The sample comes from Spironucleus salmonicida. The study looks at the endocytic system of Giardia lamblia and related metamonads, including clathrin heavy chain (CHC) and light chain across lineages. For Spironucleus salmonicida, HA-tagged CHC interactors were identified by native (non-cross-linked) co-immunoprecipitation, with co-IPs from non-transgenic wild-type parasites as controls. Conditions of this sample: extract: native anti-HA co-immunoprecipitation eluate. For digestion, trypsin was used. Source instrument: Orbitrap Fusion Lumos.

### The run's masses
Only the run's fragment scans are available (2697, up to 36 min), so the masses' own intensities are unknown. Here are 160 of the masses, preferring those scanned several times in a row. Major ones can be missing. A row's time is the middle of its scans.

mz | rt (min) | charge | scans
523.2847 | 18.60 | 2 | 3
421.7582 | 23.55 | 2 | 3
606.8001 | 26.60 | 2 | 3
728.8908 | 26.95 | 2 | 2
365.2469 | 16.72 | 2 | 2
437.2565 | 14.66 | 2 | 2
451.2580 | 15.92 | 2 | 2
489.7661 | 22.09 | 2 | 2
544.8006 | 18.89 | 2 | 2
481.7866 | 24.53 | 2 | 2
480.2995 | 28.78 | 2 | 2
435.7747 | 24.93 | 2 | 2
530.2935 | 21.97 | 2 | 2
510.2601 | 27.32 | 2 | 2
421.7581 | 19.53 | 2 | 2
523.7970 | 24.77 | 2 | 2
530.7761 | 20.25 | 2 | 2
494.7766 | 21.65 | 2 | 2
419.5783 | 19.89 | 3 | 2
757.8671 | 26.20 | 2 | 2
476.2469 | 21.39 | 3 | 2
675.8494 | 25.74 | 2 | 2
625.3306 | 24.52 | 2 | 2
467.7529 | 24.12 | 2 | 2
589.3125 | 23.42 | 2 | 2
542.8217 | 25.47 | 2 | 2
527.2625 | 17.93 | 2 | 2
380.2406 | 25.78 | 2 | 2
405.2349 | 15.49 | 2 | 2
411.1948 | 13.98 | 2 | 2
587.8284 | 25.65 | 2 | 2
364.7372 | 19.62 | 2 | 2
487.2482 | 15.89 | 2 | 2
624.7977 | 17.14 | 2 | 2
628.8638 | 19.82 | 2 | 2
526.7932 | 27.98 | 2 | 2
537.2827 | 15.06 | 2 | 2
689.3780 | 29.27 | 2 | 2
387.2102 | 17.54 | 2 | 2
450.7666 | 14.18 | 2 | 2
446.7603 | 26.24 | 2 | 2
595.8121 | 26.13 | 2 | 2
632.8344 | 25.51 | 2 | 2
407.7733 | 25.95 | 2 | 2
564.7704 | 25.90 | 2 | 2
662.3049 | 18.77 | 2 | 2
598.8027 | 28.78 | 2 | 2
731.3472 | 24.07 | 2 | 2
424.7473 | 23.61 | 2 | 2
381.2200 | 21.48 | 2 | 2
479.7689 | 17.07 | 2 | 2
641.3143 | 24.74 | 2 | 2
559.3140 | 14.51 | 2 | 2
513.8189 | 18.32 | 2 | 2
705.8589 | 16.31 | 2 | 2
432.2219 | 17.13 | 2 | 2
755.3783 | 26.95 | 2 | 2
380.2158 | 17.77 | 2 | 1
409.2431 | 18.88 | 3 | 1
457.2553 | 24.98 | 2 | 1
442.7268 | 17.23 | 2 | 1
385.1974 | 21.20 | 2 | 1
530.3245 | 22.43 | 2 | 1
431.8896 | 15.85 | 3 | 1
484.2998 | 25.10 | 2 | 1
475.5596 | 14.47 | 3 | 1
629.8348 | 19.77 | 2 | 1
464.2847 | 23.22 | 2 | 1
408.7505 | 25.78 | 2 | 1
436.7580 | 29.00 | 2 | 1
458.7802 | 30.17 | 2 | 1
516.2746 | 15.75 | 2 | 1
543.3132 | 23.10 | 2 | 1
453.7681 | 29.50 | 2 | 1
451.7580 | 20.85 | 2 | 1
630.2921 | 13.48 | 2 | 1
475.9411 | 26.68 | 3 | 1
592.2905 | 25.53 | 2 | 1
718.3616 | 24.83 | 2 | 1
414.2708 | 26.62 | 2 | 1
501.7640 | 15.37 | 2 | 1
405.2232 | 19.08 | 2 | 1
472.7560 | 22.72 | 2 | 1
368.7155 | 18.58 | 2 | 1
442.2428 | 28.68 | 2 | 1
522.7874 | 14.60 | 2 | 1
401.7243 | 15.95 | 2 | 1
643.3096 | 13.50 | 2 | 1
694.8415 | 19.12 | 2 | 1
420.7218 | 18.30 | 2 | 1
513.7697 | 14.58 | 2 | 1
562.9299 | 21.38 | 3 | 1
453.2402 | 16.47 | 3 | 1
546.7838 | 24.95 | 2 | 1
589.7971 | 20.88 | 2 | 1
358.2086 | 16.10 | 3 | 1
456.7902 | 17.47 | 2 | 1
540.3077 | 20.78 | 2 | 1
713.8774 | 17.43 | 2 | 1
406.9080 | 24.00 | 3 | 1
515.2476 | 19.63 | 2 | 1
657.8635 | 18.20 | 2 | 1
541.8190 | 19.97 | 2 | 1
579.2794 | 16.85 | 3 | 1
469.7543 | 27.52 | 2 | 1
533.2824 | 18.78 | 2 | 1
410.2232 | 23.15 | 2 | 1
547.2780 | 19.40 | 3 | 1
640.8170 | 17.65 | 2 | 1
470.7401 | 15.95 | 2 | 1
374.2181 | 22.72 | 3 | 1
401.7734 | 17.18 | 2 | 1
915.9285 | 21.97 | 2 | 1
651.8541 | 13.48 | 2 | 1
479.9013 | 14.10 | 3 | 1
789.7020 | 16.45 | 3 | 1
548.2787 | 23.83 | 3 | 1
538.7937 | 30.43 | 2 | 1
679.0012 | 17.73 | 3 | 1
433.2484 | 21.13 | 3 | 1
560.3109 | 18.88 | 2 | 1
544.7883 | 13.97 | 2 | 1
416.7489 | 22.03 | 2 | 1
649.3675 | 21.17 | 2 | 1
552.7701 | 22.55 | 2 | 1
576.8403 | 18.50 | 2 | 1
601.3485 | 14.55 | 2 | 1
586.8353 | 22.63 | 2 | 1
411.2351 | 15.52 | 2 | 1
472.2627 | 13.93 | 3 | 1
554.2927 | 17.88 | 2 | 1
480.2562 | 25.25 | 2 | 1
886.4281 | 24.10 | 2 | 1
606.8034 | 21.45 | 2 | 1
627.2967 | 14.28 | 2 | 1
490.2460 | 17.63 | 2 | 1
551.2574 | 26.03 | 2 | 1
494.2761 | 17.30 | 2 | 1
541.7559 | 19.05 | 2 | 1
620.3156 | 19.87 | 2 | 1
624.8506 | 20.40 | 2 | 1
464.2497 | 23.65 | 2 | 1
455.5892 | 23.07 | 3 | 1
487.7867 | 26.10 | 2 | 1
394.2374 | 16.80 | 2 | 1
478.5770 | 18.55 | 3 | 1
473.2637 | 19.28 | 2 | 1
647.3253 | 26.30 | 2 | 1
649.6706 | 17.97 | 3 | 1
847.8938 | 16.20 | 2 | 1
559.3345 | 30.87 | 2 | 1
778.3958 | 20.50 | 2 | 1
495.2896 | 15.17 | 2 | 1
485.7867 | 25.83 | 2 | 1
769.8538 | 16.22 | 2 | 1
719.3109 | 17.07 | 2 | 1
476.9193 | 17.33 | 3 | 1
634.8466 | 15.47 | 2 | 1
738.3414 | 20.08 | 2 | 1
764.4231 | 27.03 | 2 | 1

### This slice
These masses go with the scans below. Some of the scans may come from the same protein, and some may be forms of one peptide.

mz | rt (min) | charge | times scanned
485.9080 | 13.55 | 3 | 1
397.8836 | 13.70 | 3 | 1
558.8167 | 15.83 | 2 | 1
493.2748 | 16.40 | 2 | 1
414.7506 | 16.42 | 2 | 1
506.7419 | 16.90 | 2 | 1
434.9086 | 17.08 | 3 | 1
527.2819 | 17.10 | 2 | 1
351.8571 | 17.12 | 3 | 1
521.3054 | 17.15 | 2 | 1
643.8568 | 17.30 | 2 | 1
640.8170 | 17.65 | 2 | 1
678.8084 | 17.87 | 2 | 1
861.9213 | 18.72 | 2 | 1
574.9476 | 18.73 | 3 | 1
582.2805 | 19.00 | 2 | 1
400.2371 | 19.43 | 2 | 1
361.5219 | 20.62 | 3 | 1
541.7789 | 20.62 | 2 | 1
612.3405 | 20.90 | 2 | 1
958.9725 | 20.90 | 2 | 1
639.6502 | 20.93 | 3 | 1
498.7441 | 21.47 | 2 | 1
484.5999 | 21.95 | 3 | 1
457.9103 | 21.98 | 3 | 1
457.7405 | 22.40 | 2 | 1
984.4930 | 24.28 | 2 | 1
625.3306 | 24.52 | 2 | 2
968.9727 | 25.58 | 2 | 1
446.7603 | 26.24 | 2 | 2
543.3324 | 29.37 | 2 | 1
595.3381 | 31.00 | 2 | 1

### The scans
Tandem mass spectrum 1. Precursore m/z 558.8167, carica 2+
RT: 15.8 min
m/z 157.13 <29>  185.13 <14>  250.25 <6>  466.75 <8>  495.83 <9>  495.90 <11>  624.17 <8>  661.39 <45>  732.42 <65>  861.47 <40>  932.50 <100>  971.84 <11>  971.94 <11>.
Peptide candidates: {"ALAEASEGKLK": "highly likely, 90%"}
Protein: Kinesin-like protein (SS50377_10194, V6M085)
Ion assignments: 932.50 (y9), 732.42 (y7), 661.39 (y6), 861.47 (y8), 157.13 (a2), 185.13 (b2), 466.75 (y9++)

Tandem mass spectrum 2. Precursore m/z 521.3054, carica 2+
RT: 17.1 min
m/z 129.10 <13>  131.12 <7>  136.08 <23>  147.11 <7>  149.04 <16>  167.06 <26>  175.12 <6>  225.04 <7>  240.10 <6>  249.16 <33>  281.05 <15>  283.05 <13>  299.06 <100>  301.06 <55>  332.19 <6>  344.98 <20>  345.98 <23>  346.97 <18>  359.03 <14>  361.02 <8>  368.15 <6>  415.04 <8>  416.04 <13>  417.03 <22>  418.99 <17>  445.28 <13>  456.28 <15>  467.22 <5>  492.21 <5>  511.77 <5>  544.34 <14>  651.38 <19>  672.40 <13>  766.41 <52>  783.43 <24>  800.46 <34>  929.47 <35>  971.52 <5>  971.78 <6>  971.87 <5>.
Peptide candidates: {"LQQQVLGQK": "almost certain, 99%"}
Protein: Kinesin-like protein (SS50377_10194, V6M085)
Ion assignments: 800.46 (y7), 783.43 (y7-NH3), 544.34 (y5), 129.10 (y1-H2O), 672.40 (y6), 445.28 (y4), 147.11 (y1), 332.19 (y3)

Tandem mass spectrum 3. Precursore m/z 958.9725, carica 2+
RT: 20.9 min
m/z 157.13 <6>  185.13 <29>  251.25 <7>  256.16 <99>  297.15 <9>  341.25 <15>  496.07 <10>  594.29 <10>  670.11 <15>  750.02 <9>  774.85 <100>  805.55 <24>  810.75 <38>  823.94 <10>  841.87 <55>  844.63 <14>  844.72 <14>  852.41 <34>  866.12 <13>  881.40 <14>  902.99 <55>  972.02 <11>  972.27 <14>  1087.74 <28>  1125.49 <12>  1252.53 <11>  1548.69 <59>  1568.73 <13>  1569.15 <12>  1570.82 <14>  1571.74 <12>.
Peptide candidates: {"LAALPAQQNESAETSQMK": "highly likely, 90%"}
Protein: Kinesin-like protein (SS50377_10194, V6M085)
Ion assignments: 774.85 (y14++), 256.16 (b3), 1548.69 (y14), 185.13 (b2), 881.40 (y8), 1252.53 (y11), 594.29 (y5), 297.15 (internal-PAQ), 157.13 (a2)

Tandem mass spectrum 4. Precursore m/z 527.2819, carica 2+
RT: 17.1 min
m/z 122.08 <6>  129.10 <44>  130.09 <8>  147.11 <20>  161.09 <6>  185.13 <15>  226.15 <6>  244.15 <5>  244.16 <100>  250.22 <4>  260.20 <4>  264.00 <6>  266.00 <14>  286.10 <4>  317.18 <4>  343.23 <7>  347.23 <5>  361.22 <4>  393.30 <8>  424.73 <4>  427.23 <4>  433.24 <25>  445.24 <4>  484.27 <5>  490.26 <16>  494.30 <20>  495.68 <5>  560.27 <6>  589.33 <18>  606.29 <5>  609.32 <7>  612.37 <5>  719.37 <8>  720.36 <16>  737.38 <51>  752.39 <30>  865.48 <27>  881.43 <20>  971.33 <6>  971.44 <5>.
Peptide candidates: {"STKQDFSIK": "almost certain, 99%"}
Protein: Nuclear factor related to kappa-B-binding protein second winged helix domain-containing protein (SS50377_13927, V6LNX8)
Ion assignments: 737.38 (y6), 129.10 (y1-H2O), 865.48 (y7), 433.24 (y7++), 147.11 (y1), 494.30 (y4), 720.36 (y6-NH3), 130.09 (y1-NH3), 719.37 (y6-H2O), 609.32 (y5), 560.27 (b5), 161.09 (a2), 347.23 (y3), 427.23 (b4-H2O), 260.20 (y2), 317.18 (b3), 445.24 (b4), 424.73 (y7-NH3++)

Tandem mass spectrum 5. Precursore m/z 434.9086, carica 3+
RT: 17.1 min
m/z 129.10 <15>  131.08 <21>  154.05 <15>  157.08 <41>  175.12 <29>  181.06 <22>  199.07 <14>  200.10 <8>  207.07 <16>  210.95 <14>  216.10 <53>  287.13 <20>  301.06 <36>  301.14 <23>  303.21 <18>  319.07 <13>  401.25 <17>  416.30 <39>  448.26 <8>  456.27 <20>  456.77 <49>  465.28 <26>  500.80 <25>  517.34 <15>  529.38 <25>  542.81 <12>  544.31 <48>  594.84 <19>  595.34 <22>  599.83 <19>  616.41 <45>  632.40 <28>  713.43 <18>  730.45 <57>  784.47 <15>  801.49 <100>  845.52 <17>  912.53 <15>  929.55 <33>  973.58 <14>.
Peptide candidates: {"SQSAQANSLLKR": "almost certain, 99%"}
Protein: Intraflagellar transport protein 172 (SS50377_13884, V6LNU0)
Ion assignments: 801.49 (y7), 730.45 (y6), 216.10 (b2), 456.77 (y8-NH3++), 544.31 (y10++), 616.41 (y5), 416.30 (y3), 929.55 (y8), 175.12 (y1), 465.28 (y8++), 529.38 (y4), 500.80 (y9++), 456.27 (y8-H2O++), 287.13 (internal-QSA), 599.83 (y11-NH3++), 303.21 (y2), 713.43 (y6-NH3), 401.25 (y7++), 784.47 (y7-NH3), 912.53 (y8-NH3), 199.07 (b2-NH3), 200.10 (internal-AQ)

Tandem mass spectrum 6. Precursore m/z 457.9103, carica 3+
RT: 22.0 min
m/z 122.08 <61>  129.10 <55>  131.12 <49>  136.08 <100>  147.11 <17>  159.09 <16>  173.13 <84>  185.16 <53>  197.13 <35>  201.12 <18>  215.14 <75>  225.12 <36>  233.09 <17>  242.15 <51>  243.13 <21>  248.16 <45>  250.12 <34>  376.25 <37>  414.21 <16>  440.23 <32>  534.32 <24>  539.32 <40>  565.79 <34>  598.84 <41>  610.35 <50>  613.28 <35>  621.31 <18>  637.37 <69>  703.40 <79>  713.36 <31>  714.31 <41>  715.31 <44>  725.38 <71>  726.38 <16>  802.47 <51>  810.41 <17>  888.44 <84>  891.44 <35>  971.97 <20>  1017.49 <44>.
Peptide candidates: {"LQLEYDAYKTK": "almost certain, 99%"}
Protein: Kinesin-like protein (SS50377_10194, V6M085)
Ion assignments: 136.08 (imm(Y)), 888.44 (y7), 725.38 (y6), 129.10 (y1-H2O), 242.15 (b2), 610.35 (y5), 248.16 (y2), 1017.49 (y8), 539.32 (y4), 376.25 (y3), 225.12 (b2-NH3), 565.79 (y9++), 621.31 (y10-NH3++), 147.11 (y1)

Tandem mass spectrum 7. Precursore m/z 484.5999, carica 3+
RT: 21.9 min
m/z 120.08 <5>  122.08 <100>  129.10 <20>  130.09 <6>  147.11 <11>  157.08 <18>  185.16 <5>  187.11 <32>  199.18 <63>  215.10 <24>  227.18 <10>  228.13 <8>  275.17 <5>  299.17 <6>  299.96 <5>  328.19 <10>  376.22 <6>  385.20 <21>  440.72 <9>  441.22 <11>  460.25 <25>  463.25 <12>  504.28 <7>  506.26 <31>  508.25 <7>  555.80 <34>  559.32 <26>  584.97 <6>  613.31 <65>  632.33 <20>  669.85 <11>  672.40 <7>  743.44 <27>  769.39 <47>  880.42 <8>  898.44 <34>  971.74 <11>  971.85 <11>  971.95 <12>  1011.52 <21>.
Peptide candidates: {"LLDVIEHQQTGAK": "almost certain, 99%"}
Protein: Intraflagellar transport protein 172 (SS50377_13884, V6LNU0)
Ion assignments: 613.31 (y11++), 199.18 (a2), 769.39 (y7), 898.44 (y8), 555.80 (y10++), 187.11 (internal-DV-CO), 506.26 (y9++), 215.10 (internal-DV), 1011.52 (y9), 385.20 (y7++), 129.10 (y1-H2O), 632.33 (y6), 147.11 (y1), 669.85 (y12++), 328.19 (internal-LDV), 227.18 (b2), 440.72 (y8-H2O++), 880.42 (y8-H2O), 508.25 (internal-IEHQ), 504.28 (y5), 130.09 (y1-NH3), 376.22 (y4), 275.17 (y3)

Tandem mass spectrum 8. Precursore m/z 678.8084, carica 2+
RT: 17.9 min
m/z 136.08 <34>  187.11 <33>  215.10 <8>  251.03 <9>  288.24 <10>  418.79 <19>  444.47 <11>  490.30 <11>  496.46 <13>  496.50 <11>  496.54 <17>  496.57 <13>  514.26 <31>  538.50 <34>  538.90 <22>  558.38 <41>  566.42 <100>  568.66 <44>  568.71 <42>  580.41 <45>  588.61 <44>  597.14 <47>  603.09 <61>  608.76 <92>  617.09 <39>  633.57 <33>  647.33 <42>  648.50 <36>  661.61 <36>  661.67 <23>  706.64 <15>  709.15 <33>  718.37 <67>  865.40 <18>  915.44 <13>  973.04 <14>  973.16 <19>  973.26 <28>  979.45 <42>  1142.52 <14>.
Peptide candidates: {"DVYNM[Oxidation]AANDTVK": "highly likely, 90%"}
Protein: Kinesin-like protein (SS50377_10194, V6M085)
Ion assignments: 718.37 (y7), 647.33 (y6), 979.45 (y9), 136.08 (imm(Y)), 187.11 (a2), 865.40 (y8), 1142.52 (y10), 215.10 (b2)

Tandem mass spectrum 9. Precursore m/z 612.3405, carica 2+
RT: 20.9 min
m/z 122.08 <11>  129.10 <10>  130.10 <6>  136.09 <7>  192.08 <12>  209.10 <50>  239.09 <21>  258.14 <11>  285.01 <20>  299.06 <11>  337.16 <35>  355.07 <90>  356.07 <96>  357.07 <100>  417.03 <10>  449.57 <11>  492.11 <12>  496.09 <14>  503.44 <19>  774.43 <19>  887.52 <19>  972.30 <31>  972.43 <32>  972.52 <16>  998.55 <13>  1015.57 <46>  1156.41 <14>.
Peptide candidates: {"AHQLSDLALQK": "highly likely, 90%"}
Protein: Intraflagellar transport protein 172 (SS50377_13884, V6LNU0)
Ion assignments: 209.10 (b2), 1015.57 (y9), 337.16 (b3), 774.43 (y7), 887.52 (y8), 998.55 (y9-NH3), 258.14 (y2-NH3), 129.10 (y1-H2O)

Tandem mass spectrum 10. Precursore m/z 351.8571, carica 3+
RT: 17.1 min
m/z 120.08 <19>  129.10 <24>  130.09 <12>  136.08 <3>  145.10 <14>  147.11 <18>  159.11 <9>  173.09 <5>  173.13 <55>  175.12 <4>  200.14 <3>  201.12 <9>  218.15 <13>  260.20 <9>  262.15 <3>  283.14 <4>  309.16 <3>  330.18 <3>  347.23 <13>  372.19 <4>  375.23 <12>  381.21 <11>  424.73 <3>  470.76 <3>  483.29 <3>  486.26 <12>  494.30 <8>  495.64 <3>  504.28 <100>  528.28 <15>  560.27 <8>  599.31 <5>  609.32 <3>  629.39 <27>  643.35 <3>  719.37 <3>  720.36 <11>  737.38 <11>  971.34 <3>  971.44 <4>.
The same neutral mass as scan 4, in a different charge state and at about the same time. The peaks in common include scan 4's b5, y1, y2, y3, y4, y5 and y6.
Peptide candidates: {"STKQDFSIK": "almost certain, 99%"}
Protein: Nuclear factor related to kappa-B-binding protein second winged helix domain-containing protein (SS50377_13927, V6LNX8)
Ion assignments: 129.10 (y1-H2O), 120.08 (imm(F)), 147.11 (y1), 347.23 (y3), 130.09 (y1-NH3), 720.36 (y6-NH3), 737.38 (y6), 260.20 (y2), 560.27 (b5), 494.30 (y4), 372.19 (internal-KQD), 609.32 (y5), 719.37 (y6-H2O), 424.73 (y7-NH3++)

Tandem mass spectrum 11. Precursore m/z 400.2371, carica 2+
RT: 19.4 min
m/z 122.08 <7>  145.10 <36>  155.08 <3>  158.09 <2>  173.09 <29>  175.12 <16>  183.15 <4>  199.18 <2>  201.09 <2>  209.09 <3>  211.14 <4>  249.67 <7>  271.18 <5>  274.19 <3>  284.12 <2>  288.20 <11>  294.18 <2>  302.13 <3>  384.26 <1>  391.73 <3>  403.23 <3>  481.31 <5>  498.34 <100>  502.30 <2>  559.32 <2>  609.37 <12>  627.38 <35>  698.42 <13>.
Peptide candidates: {"TAEPILR": "almost certain, 99%"}
Protein: Nuclear factor related to kappa-B-binding protein second winged helix domain-containing protein (SS50377_13927, V6LNX8)
Ion assignments: 498.34 (y4), 145.10 (a2), 627.38 (y5), 173.09 (b2), 175.12 (y1), 698.42 (y6), 609.37 (y5-H2O), 288.20 (y2), 249.67 (y4++), 271.18 (y2-NH3), 481.31 (y4-NH3), 183.15 (internal-PI-CO), 211.14 (internal-PI), 155.08 (b2-H2O), 302.13 (b3), 201.09 (internal-AE), 158.09 (y1-NH3), 284.12 (b3-H2O), 384.26 (y3-NH3)

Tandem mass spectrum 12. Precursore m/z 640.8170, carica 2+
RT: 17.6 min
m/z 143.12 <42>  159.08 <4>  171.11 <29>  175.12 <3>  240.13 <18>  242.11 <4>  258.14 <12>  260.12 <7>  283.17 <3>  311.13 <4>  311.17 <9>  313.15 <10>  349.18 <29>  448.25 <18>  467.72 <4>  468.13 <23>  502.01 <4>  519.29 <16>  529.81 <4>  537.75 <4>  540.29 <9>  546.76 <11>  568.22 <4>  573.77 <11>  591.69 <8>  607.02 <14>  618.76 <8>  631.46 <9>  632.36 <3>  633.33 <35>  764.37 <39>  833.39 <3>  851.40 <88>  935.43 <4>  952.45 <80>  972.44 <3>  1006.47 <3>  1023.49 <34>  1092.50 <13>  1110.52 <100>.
Peptide candidates: {"AVSATSMNAVSSR": "almost certain, 99%"}
Protein: Kinesin-like protein (SS50377_10194, V6M085)
Ion assignments: 1110.52 (y11), 851.40 (y8), 952.45 (y9), 143.12 (a2), 764.37 (y7), 633.33 (y6), 1023.49 (y10), 171.11 (b2), 349.18 (y3), 240.13 (b3-H2O), 448.25 (y4), 519.29 (y5), 1092.50 (y11-H2O), 258.14 (b3), 546.76 (y11-H2O++), 311.17 (b4-H2O), 260.12 (internal-SAT), 159.08 (internal-SA), 242.11 (internal-SAT-H2O), 467.72 (y9-H2O++), 175.12 (y1), 833.39 (b9)

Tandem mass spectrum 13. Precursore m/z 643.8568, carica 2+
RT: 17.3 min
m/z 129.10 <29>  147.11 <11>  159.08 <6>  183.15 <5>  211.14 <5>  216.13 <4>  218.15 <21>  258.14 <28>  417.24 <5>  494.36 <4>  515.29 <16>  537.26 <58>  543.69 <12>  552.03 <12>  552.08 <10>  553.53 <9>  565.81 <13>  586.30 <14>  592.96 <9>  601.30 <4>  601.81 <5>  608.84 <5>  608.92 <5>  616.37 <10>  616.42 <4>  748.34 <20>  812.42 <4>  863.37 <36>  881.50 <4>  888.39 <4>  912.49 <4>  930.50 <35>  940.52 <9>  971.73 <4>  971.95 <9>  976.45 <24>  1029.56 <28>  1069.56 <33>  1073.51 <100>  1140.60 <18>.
Peptide candidates: {"TGVVGQRLEEAK": "almost certain, 99%"}
Protein: Kinesin-like protein (SS50377_10194, V6M085)
Ion assignments: 930.50 (y8), 1069.56 (b10), 129.10 (y1-H2O), 1029.56 (y9), 258.14 (b3), 218.15 (y2), 1140.60 (b11), 515.29 (y9++), 147.11 (y1), 940.52 (b9), 159.08 (b2), 912.49 (y8-H2O)
Apparently also in the isolation window: SKPLDTDDIER (2+, m/z 644.82): 216.13 (b2), 417.24 (y3), 748.34 (y6), 863.37 (y7), 976.45 (y8), 1073.51 (y9)

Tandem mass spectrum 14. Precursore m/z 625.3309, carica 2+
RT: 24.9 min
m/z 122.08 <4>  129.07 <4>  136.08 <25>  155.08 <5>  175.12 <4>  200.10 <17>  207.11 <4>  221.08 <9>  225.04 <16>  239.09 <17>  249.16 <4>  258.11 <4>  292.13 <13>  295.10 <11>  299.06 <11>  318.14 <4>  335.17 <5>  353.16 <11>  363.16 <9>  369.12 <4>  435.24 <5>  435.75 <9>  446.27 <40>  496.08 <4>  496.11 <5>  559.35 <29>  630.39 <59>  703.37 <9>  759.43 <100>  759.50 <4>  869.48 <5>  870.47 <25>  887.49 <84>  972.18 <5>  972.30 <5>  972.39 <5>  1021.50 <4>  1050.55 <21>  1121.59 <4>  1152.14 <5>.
Peptide candidates: {"GAAYQEAISLAR": "almost certain, 99%"}
Protein: Intraflagellar transport protein 172 (SS50377_13884, V6LNU0)
Ion assignments: 759.43 (y7), 887.49 (y8), 630.39 (y6), 446.27 (y4), 559.35 (y5), 136.08 (imm(Y)), 870.47 (y8-NH3), 1050.55 (y9), 200.10 (b3), 292.13 (internal-YQ), 363.16 (b4), 869.48 (y8-H2O), 435.24 (y8-H2O++), 335.17 (a4), 129.07 (b2), 1121.59 (y10), 175.12 (y1), 258.11 (internal-QE)

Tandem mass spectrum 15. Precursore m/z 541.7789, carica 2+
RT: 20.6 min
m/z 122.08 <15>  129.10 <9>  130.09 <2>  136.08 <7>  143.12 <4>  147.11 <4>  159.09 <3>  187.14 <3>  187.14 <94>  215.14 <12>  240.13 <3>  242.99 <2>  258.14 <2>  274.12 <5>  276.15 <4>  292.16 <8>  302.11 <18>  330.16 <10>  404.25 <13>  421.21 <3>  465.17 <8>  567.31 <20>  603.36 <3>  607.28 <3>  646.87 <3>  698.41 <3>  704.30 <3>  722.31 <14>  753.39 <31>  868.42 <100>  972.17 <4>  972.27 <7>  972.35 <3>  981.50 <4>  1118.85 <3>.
Peptide candidates: {"TIDWYKEK": "almost certain, 99%"}
Protein: Kinesin-like protein (SS50377_10194, V6M085)
Ion assignments: 868.42 (y6), 187.14 (a2), 753.39 (y5), 567.31 (y4), 302.11 (internal-DW), 404.25 (y3), 215.14 (b2), 330.16 (b3), 129.10 (y1-H2O), 292.16 (internal-YK), 465.17 (internal-DWY), 136.08 (imm(Y)), 274.12 (internal-DW-CO), 276.15 (y2), 147.11 (y1), 981.50 (y7), 607.28 (internal-WYKE), 421.21 (internal-YKE), 159.09 (imm(W)), 130.09 (y1-NH3), 258.14 (y2-H2O)

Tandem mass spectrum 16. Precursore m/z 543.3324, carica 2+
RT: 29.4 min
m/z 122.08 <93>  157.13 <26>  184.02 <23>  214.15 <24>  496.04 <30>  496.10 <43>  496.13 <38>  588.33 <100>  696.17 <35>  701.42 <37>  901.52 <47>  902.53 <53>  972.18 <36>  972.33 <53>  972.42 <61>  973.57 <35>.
Peptide candidates: {"IASLIAQLEK": "highly likely, 90%"}
Protein: Kinesin-like protein (SS50377_10194, V6M085)
Ion assignments: 588.33 (y5), 902.53 (y8 isotope), 901.52 (y8), 701.42 (y6), 157.13 (a2)

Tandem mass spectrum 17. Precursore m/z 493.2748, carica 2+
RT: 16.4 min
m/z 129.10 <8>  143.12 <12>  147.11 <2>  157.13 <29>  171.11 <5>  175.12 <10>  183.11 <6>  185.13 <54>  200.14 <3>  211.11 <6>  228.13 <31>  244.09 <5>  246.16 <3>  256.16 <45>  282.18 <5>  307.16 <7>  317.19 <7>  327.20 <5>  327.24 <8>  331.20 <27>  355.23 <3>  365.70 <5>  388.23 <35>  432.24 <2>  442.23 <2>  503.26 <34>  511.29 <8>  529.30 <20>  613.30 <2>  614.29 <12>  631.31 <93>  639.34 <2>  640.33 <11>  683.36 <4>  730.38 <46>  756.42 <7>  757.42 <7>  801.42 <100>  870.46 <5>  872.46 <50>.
Peptide candidates: {"IAAVQDAAAR": "almost certain, 99%"}
Protein: Nuclear factor related to kappa-B-binding protein second winged helix domain-containing protein (SS50377_13927, V6LNX8)
Ion assignments: 801.42 (y8), 631.31 (y6), 185.13 (b2), 872.46 (y9), 730.38 (y7), 256.16 (b3), 388.23 (y4), 503.26 (y5), 228.13 (internal-VQ), 157.13 (a2), 614.29 (y6-NH3), 143.12 (internal-AV-CO), 175.12 (y1), 327.24 (a4), 317.19 (y3), 307.16 (y6-H2O++), 365.70 (y7++), 244.09 (internal-QD), 171.11 (internal-AV), 355.23 (b4), 200.14 (internal-VQ-CO), 246.16 (y2), 613.30 (y6-H2O)

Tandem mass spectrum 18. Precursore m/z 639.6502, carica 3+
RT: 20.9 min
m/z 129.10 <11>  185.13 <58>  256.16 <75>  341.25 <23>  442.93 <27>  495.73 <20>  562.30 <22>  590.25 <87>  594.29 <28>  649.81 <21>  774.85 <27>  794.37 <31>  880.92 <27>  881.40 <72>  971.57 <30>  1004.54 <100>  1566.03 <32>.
The same neutral mass as scan 3, in a different charge state and at about the same time. The peaks in common include scan 3's b2, b3, y5, y8 and y14++.
Peptide candidates: {"LAALPAQQNESAETSQMK": "highly likely, 90%"}
Protein: Kinesin-like protein (SS50377_10194, V6M085)
Ion assignments: 256.16 (b3), 881.40 (y8), 185.13 (b2), 794.37 (y7), 594.29 (y5), 774.85 (y14++), 129.10 (y1-H2O)

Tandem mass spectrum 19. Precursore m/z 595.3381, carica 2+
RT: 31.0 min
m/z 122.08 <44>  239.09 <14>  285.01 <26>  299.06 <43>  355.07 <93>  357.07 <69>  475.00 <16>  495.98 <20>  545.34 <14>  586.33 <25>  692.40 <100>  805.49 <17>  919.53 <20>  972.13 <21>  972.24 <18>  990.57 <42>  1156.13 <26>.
Peptide candidates: {"QAANIFAIVSR": "almost certain, 99%"}
Protein: Intraflagellar transport protein 172 (SS50377_13884, V6LNU0)
Ion assignments: 692.40 (y6), 990.57 (y9), 586.33 (precursor-H2O++), 919.53 (y8), 805.49 (y7), 545.34 (y5)

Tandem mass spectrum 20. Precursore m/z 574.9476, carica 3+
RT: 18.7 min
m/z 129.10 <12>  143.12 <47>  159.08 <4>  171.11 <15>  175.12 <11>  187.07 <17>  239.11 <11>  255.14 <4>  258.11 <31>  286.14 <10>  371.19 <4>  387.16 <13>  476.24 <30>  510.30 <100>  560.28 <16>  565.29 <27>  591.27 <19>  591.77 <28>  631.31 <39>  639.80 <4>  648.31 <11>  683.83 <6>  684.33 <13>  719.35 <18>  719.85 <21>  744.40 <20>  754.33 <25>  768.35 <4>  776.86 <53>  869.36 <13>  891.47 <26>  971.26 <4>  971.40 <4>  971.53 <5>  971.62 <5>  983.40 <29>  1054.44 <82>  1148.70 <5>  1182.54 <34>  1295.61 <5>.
Peptide candidates: {"AVDAALKANDYDTAER": "almost certain, 99%"}
Protein: Intraflagellar transport protein 172 (SS50377_13884, V6LNU0)
Ion assignments: 1054.44 (y9), 776.86 (y14++), 143.12 (a2), 1182.54 (y10), 258.11 (internal-DAA), 476.24 (y4), 983.40 (y8), 591.77 (y10++), 754.33 (y6), 719.85 (y13++ isotope), 591.27 (y5), 719.35 (y13++), 187.07 (internal-DA), 171.11 (b2), 869.36 (y7), 175.12 (y1), 648.31 (y11++), 286.14 (b3), 683.83 (y12++), 1295.61 (y11), 768.35 (y14-NH3++), 639.80 (y11-NH3++), 371.19 (internal-DAAL), 159.08 (internal-DA-CO)

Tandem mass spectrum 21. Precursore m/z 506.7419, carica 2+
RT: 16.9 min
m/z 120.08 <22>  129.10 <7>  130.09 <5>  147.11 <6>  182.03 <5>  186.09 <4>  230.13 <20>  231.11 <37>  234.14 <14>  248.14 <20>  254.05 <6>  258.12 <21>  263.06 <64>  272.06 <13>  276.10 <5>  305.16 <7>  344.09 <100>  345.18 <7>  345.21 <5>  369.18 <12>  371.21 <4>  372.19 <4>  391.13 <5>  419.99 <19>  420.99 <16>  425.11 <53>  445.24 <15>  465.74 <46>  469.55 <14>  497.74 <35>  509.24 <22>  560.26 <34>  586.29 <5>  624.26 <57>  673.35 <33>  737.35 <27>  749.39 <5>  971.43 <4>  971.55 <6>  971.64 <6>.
Peptide candidates: {"QFIDM[Oxidation]QSK": "almost certain, 99%"}
Protein: Kinesin-like protein (SS50377_10194, V6M085)
Ion assignments: 624.26 (y5), 497.74 (precursor-H2O++), 560.26 (y5-CH4SO), 673.35 (y6-CH4SO), 737.35 (y6), 120.08 (imm(F)), 509.24 (y4), 258.12 (b2-H2O), 248.14 (a2), 445.24 (y4-CH4SO), 234.14 (y2), 369.18 (y6++), 129.10 (y1-H2O), 345.18 (y3-NH3), 147.11 (y1), 130.09 (y1-NH3), 391.13 (internal-DM[Oxidation]Q), 371.21 (b3-H2O), 372.19 (b3-NH3)

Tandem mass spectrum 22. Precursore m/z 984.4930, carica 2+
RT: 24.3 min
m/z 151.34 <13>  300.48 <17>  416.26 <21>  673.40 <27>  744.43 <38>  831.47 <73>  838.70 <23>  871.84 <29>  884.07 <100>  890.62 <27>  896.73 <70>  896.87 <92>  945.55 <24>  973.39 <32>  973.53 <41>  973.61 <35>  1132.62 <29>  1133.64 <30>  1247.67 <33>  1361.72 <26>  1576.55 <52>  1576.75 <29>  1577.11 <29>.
Peptide candidates: {"TYNTQNNSTISAASVLQR": "highly likely, 90%"}
Protein: Intraflagellar transport protein 172 (SS50377_13884, V6LNU0)
Ion assignments: 831.47 (y8), 744.43 (y7), 1132.62 (y11), 673.40 (y6), 416.26 (y3)

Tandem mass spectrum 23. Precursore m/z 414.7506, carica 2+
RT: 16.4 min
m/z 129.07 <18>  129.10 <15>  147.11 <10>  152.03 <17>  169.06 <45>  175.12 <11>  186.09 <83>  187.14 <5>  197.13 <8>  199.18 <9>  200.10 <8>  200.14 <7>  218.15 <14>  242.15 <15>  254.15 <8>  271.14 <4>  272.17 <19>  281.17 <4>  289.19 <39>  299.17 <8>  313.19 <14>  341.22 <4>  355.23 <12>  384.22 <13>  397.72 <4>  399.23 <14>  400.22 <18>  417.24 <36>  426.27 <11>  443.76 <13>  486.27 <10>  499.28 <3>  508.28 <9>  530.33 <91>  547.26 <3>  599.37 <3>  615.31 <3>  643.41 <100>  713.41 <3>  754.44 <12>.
Peptide candidates: {"GQIIQAAK": "almost certain, 99%"}
Protein: Intraflagellar transport protein 172 (SS50377_13884, V6LNU0)
Ion assignments: 643.41 (y6), 530.33 (y5), 186.09 (b2), 169.06 (b2-NH3), 289.19 (y3), 417.24 (y4), 400.22 (y4-NH3), 129.10 (y1-H2O), 242.15 (internal-QI), 313.19 (internal-IQA), 218.15 (y2), 399.23 (y4-H2O), 384.22 (internal-IQAA), 754.44 (y7-NH3), 355.23 (internal-QII), 426.27 (internal-IIQA), 147.11 (y1), 200.10 (internal-QA), 299.17 (b3), 200.14 (y2-H2O), 271.14 (internal-QAA)

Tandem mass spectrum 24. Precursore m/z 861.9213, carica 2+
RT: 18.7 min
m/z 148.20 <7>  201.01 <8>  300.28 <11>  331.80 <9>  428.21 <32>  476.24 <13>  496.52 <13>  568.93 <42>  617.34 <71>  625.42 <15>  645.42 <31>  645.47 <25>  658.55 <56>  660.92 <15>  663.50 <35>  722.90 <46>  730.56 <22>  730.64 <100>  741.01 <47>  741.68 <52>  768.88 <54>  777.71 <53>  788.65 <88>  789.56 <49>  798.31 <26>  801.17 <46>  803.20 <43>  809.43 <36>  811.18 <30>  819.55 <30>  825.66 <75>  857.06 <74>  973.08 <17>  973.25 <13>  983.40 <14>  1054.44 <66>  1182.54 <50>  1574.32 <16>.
Same neutral mass as scan 20, at another charge and at about the same time. Recurring here: scan 20's y4, y8, y9 and y10.
Peptide candidates: {"AVDAALKANDYDTAER": "highly likely, 90%"}
Protein: Intraflagellar transport protein 172 (SS50377_13884, V6LNU0)
Ion assignments: 1054.44 (y9), 1182.54 (y10), 428.21 (b5), 983.40 (y8), 476.24 (y4)

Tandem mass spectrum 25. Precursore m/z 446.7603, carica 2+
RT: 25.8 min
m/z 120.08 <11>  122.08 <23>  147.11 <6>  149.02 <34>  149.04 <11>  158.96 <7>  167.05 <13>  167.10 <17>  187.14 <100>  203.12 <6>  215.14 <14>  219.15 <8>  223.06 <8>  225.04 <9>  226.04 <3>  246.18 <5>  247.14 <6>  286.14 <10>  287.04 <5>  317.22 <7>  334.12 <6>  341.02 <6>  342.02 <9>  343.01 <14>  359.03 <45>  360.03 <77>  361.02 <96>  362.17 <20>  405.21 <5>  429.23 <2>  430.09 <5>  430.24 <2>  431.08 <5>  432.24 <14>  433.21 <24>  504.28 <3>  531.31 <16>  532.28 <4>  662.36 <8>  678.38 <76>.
Peptide candidates: {"TLFVDAVK": "almost certain, 99%"}
Protein: Intraflagellar transport protein 172 (SS50377_13884, V6LNU0)
Ion assignments: 187.14 (a2), 678.38 (y6), 433.21 (internal-FVDA), 362.17 (internal-FVD), 531.31 (y5), 215.14 (b2), 432.24 (y4), 120.08 (imm(F)), 286.14 (internal-VDA), 317.22 (y3), 147.11 (y1), 246.18 (y2)

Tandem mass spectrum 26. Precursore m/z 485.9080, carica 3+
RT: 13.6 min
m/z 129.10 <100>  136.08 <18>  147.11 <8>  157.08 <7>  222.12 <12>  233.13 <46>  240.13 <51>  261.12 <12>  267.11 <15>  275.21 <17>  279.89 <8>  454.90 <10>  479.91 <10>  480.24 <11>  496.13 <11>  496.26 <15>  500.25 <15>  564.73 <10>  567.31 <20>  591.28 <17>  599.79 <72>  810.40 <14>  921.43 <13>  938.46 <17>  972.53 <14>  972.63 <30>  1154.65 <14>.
Peptide candidates: {"EKPYQENYEKK": "almost certain, 98%"}
Protein: Nuclear factor related to kappa-B-binding protein second winged helix domain-containing protein (SS50377_13927, V6LNX8)
Ion assignments: 129.10 (y1-H2O), 599.79 (y9++), 240.13 (b2-H2O), 233.13 (internal-PY-CO), 567.31 (y4), 136.08 (imm(Y)), 938.46 (y7), 275.21 (y2), 591.28 (y9-NH3++), 500.25 (b4-H2O), 810.40 (y6), 921.43 (y7-NH3), 261.12 (internal-PY), 480.24 (precursor-NH3+++), 479.91 (precursor-H2O+++), 147.11 (y1)

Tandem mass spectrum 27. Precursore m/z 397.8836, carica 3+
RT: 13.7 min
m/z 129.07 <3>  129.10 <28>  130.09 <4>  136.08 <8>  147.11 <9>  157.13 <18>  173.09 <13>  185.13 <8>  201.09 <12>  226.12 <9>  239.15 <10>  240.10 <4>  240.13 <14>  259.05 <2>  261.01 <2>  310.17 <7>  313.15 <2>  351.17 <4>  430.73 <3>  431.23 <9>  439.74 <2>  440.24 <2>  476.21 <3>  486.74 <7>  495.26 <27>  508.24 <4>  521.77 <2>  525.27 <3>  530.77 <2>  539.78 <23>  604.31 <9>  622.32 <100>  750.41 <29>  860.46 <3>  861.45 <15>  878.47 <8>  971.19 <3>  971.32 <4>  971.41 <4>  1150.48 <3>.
Peptide candidates: {"LAEQKPQSYK": "almost certain, 99%"}
Protein: Nuclear factor related to kappa-B-binding protein second winged helix domain-containing protein (SS50377_13927, V6LNX8)
Ion assignments: 622.32 (y5), 750.41 (y6), 129.10 (y1-H2O), 495.26 (y8-H2O++), 539.78 (y9++), 157.13 (a2), 861.45 (y7-NH3), 173.09 (internal-AE-CO), 201.09 (internal-AE), 226.12 (internal-PQ), 431.23 (y7-NH3++), 604.31 (y5-H2O), 147.11 (y1), 136.08 (imm(Y)), 185.13 (b2), 878.47 (y7), 310.17 (y2), 130.09 (y1-NH3), 508.24 (y4-NH3), 430.73 (y7-H2O++), 525.27 (y4), 860.46 (y7-H2O), 476.21 (internal-PQSY), 313.15 (internal-PQS), 530.77 (y9-H2O++), 440.24 (y7++ isotope), 439.74 (y7++)

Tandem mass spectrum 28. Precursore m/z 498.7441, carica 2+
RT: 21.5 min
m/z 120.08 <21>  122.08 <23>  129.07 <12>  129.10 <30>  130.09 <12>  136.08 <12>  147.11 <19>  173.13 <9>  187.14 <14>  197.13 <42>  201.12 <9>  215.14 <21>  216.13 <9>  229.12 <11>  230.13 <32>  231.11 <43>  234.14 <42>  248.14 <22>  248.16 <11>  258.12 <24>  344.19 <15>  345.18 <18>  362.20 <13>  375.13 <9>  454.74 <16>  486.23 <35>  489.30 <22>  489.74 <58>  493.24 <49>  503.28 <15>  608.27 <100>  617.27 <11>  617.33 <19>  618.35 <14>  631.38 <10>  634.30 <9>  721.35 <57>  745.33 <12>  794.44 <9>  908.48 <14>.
Against scan 21, this peptide measures about 16.00 Da lighter. The peaks in common include scan 21's y1 and y2. Moved by the same mass: that scan's y4 to 493.24, y5 to 608.27, y6 to 721.35.
Peptide candidates: {"QFIDMQSK": "almost certain, 99%"}
Protein: Kinesin-like protein (SS50377_10194, V6M085)
Ion assignments: 608.27 (y5), 489.74 (precursor-H2O++), 721.35 (y6), 493.24 (y4), 234.14 (y2), 486.23 (b4-H2O), 129.10 (y1-H2O), 258.12 (b2-H2O), 248.14 (a2), 120.08 (imm(F)), 147.11 (y1), 345.18 (y3-NH3), 344.19 (y3-H2O), 362.20 (y3), 745.33 (b6-H2O), 130.09 (y1-NH3), 229.12 (internal-ID), 617.27 (b5-H2O), 201.12 (internal-ID-CO), 216.13 (y2-H2O), 375.13 (internal-DMQ)

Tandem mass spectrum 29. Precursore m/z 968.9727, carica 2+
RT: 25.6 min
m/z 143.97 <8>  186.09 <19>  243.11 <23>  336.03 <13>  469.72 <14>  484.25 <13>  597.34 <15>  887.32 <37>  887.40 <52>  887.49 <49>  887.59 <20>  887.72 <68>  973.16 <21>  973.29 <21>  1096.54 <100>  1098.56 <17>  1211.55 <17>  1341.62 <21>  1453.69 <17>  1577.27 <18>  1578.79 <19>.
Peptide candidates: {"NAGIQIEDPQYQFQSAK": "highly likely, 90%"}
Protein: Nuclear factor related to kappa-B-binding protein second winged helix domain-containing protein (SS50377_13927, V6LNX8)
Ion assignments: 1096.54 (y9), 243.11 (b3), 186.09 (b2), 1453.69 (y12), 1211.55 (y10), 597.34 (b6), 484.25 (b5)

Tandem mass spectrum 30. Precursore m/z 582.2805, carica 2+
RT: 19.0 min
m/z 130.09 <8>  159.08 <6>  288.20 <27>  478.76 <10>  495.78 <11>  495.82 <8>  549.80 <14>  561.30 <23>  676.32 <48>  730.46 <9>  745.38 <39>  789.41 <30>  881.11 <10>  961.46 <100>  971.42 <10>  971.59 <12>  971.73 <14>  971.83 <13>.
Peptide candidates: {"TTGDLDASDIR": "almost certain, 99%"}
Protein: Intraflagellar transport protein 172 (SS50377_13884, V6LNU0)
Ion assignments: 961.46 (y9), 676.32 (y6), 789.41 (y7), 288.20 (y2), 561.30 (y5), 159.08 (internal-TG)

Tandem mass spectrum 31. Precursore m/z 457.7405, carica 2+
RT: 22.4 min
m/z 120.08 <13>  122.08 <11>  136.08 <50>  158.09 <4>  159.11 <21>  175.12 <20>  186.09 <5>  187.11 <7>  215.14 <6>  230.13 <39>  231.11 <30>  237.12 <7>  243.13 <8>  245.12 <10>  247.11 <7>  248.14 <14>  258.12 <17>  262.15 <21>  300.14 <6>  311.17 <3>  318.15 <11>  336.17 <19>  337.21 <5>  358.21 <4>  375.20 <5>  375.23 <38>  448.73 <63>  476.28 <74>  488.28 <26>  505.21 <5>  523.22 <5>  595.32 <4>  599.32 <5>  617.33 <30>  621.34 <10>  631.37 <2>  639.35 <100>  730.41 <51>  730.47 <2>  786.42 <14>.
Peptide candidates: {"QFYTLSR": "almost certain, 99%"}
Protein: Nuclear factor related to kappa-B-binding protein second winged helix domain-containing protein (SS50377_13927, V6LNX8)
Ion assignments: 639.35 (y5), 476.28 (y4), 448.73 (precursor-H2O++), 136.08 (imm(Y)), 230.13 (y4-NH3++), 375.23 (y3), 262.15 (y2), 175.12 (y1), 258.12 (b2-H2O), 786.42 (y6), 248.14 (a2), 120.08 (imm(F)), 245.12 (y2-NH3), 621.34 (y5-H2O), 215.14 (internal-TL), 523.22 (b4-NH3), 158.09 (y1-NH3), 358.21 (y3-NH3), 311.17 (y5-H2O++)

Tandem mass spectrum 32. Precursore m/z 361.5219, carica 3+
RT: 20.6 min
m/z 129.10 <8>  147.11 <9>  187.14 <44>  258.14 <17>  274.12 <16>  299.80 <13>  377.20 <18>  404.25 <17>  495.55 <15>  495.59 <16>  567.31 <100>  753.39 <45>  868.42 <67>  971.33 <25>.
The same neutral mass as scan 15, at another charge and at about the same time. Shared peaks include scan 15's y1, y3, y4, y5 and y6.
Peptide candidates: {"TIDWYKEK": "almost certain, 99%"}
Protein: Kinesin-like protein (SS50377_10194, V6M085)
Ion assignments: 567.31 (y4), 868.42 (y6), 753.39 (y5), 187.14 (a2), 377.20 (y5++), 258.14 (y2-H2O), 404.25 (y3), 147.11 (y1), 129.10 (y1-H2O)

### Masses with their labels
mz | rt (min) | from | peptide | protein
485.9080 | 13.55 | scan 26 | EKPYQENYEKK | Nuclear factor related to kappa-B-binding protein second winged helix domain-containing protein (V6LNX8)
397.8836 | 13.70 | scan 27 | LAEQKPQSYK | Nuclear factor related to kappa-B-binding protein second winged helix domain-containing protein (V6LNX8)
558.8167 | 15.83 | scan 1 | ALAEASEGKLK | Kinesin-like protein (V6M085)
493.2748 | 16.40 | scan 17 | IAAVQDAAAR | Nuclear factor related to kappa-B-binding protein second winged helix domain-containing protein (V6LNX8)
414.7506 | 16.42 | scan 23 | GQIIQAAK | Intraflagellar transport protein 172 (V6LNU0)
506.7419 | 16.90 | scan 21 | QFIDM[Oxidation]QSK | Kinesin-like protein (V6M085)
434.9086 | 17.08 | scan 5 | SQSAQANSLLKR | Intraflagellar transport protein 172 (V6LNU0)
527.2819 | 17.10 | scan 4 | STKQDFSIK | Nuclear factor related to kappa-B-binding protein second winged helix domain-containing protein (V6LNX8)
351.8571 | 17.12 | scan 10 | STKQDFSIK | Nuclear factor related to kappa-B-binding protein second winged helix domain-containing protein (V6LNX8)
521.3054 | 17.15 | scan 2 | LQQQVLGQK | Kinesin-like protein (V6M085)
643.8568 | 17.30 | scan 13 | TGVVGQRLEEAK | Kinesin-like protein (V6M085)
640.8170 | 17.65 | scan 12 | AVSATSMNAVSSR | Kinesin-like protein (V6M085)
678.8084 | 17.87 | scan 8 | DVYNM[Oxidation]AANDTVK | Kinesin-like protein (V6M085)
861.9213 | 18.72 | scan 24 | AVDAALKANDYDTAER | Intraflagellar transport protein 172 (V6LNU0)
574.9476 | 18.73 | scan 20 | AVDAALKANDYDTAER | Intraflagellar transport protein 172 (V6LNU0)
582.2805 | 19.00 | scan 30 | TTGDLDASDIR | Intraflagellar transport protein 172 (V6LNU0)
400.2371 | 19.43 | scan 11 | TAEPILR | Nuclear factor related to kappa-B-binding protein second winged helix domain-containing protein (V6LNX8)
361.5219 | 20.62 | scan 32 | TIDWYKEK | Kinesin-like protein (V6M085)
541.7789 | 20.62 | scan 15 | TIDWYKEK | Kinesin-like protein (V6M085)
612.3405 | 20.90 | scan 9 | AHQLSDLALQK | Intraflagellar transport protein 172 (V6LNU0)
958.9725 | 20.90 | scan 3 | LAALPAQQNESAETSQMK | Kinesin-like protein (V6M085)
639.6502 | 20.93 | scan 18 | LAALPAQQNESAETSQMK | Kinesin-like protein (V6M085)
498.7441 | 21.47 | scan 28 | QFIDMQSK | Kinesin-like protein (V6M085)
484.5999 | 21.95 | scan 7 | LLDVIEHQQTGAK | Intraflagellar transport protein 172 (V6LNU0)
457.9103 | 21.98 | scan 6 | LQLEYDAYKTK | Kinesin-like protein (V6M085)
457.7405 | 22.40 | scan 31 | QFYTLSR | Nuclear factor related to kappa-B-binding protein second winged helix domain-containing protein (V6LNX8)
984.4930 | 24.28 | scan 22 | TYNTQNNSTISAASVLQR | Intraflagellar transport protein 172 (V6LNU0)
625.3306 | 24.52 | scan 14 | GAAYQEAISLAR | Intraflagellar transport protein 172 (V6LNU0)
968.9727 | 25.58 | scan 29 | NAGIQIEDPQYQFQSAK | Nuclear factor related to kappa-B-binding protein second winged helix domain-containing protein (V6LNX8)
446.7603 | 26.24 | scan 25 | TLFVDAVK | Intraflagellar transport protein 172 (V6LNU0)
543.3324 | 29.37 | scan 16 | IASLIAQLEK | Kinesin-like protein (V6M085)
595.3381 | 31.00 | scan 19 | QAANIFAIVSR | Intraflagellar transport protein 172 (V6LNU0)

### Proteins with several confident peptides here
- Scans 1, 2, 3, 6, 8, 12, 13, 15, 16, 18, 21, 28 and 32: 10 peptides of Kinesin-like protein (SS50377_10194, V6M085). These scans cover residues 71-82, 206-218, 256-267, 282-292, 367-391, 440-449, 472-489 and 733-743 of its 790 residues.
- Scans 4, 10, 11, 17, 26, 27, 29 and 31: 7 peptides of Nuclear factor related to kappa-B-binding protein second winged helix domain-containing protein (SS50377_13927, V6LNX8). These scans cover residues 24-40, 281-291, 488-494, 502-517, 769-778 and 793-802 of its 904 residues.
- Scans 5, 7, 9, 14, 19, 20, 22, 23, 24, 25 and 30: 10 peptides of Intraflagellar transport protein 172 (SS50377_13884, V6LNU0). These scans cover residues 407-414, 664-674, 928-939, 979-994, 1082-1099, 1192-1203, 1468-1475, 1489-1499 and 1729-1752 of its 1879 residues.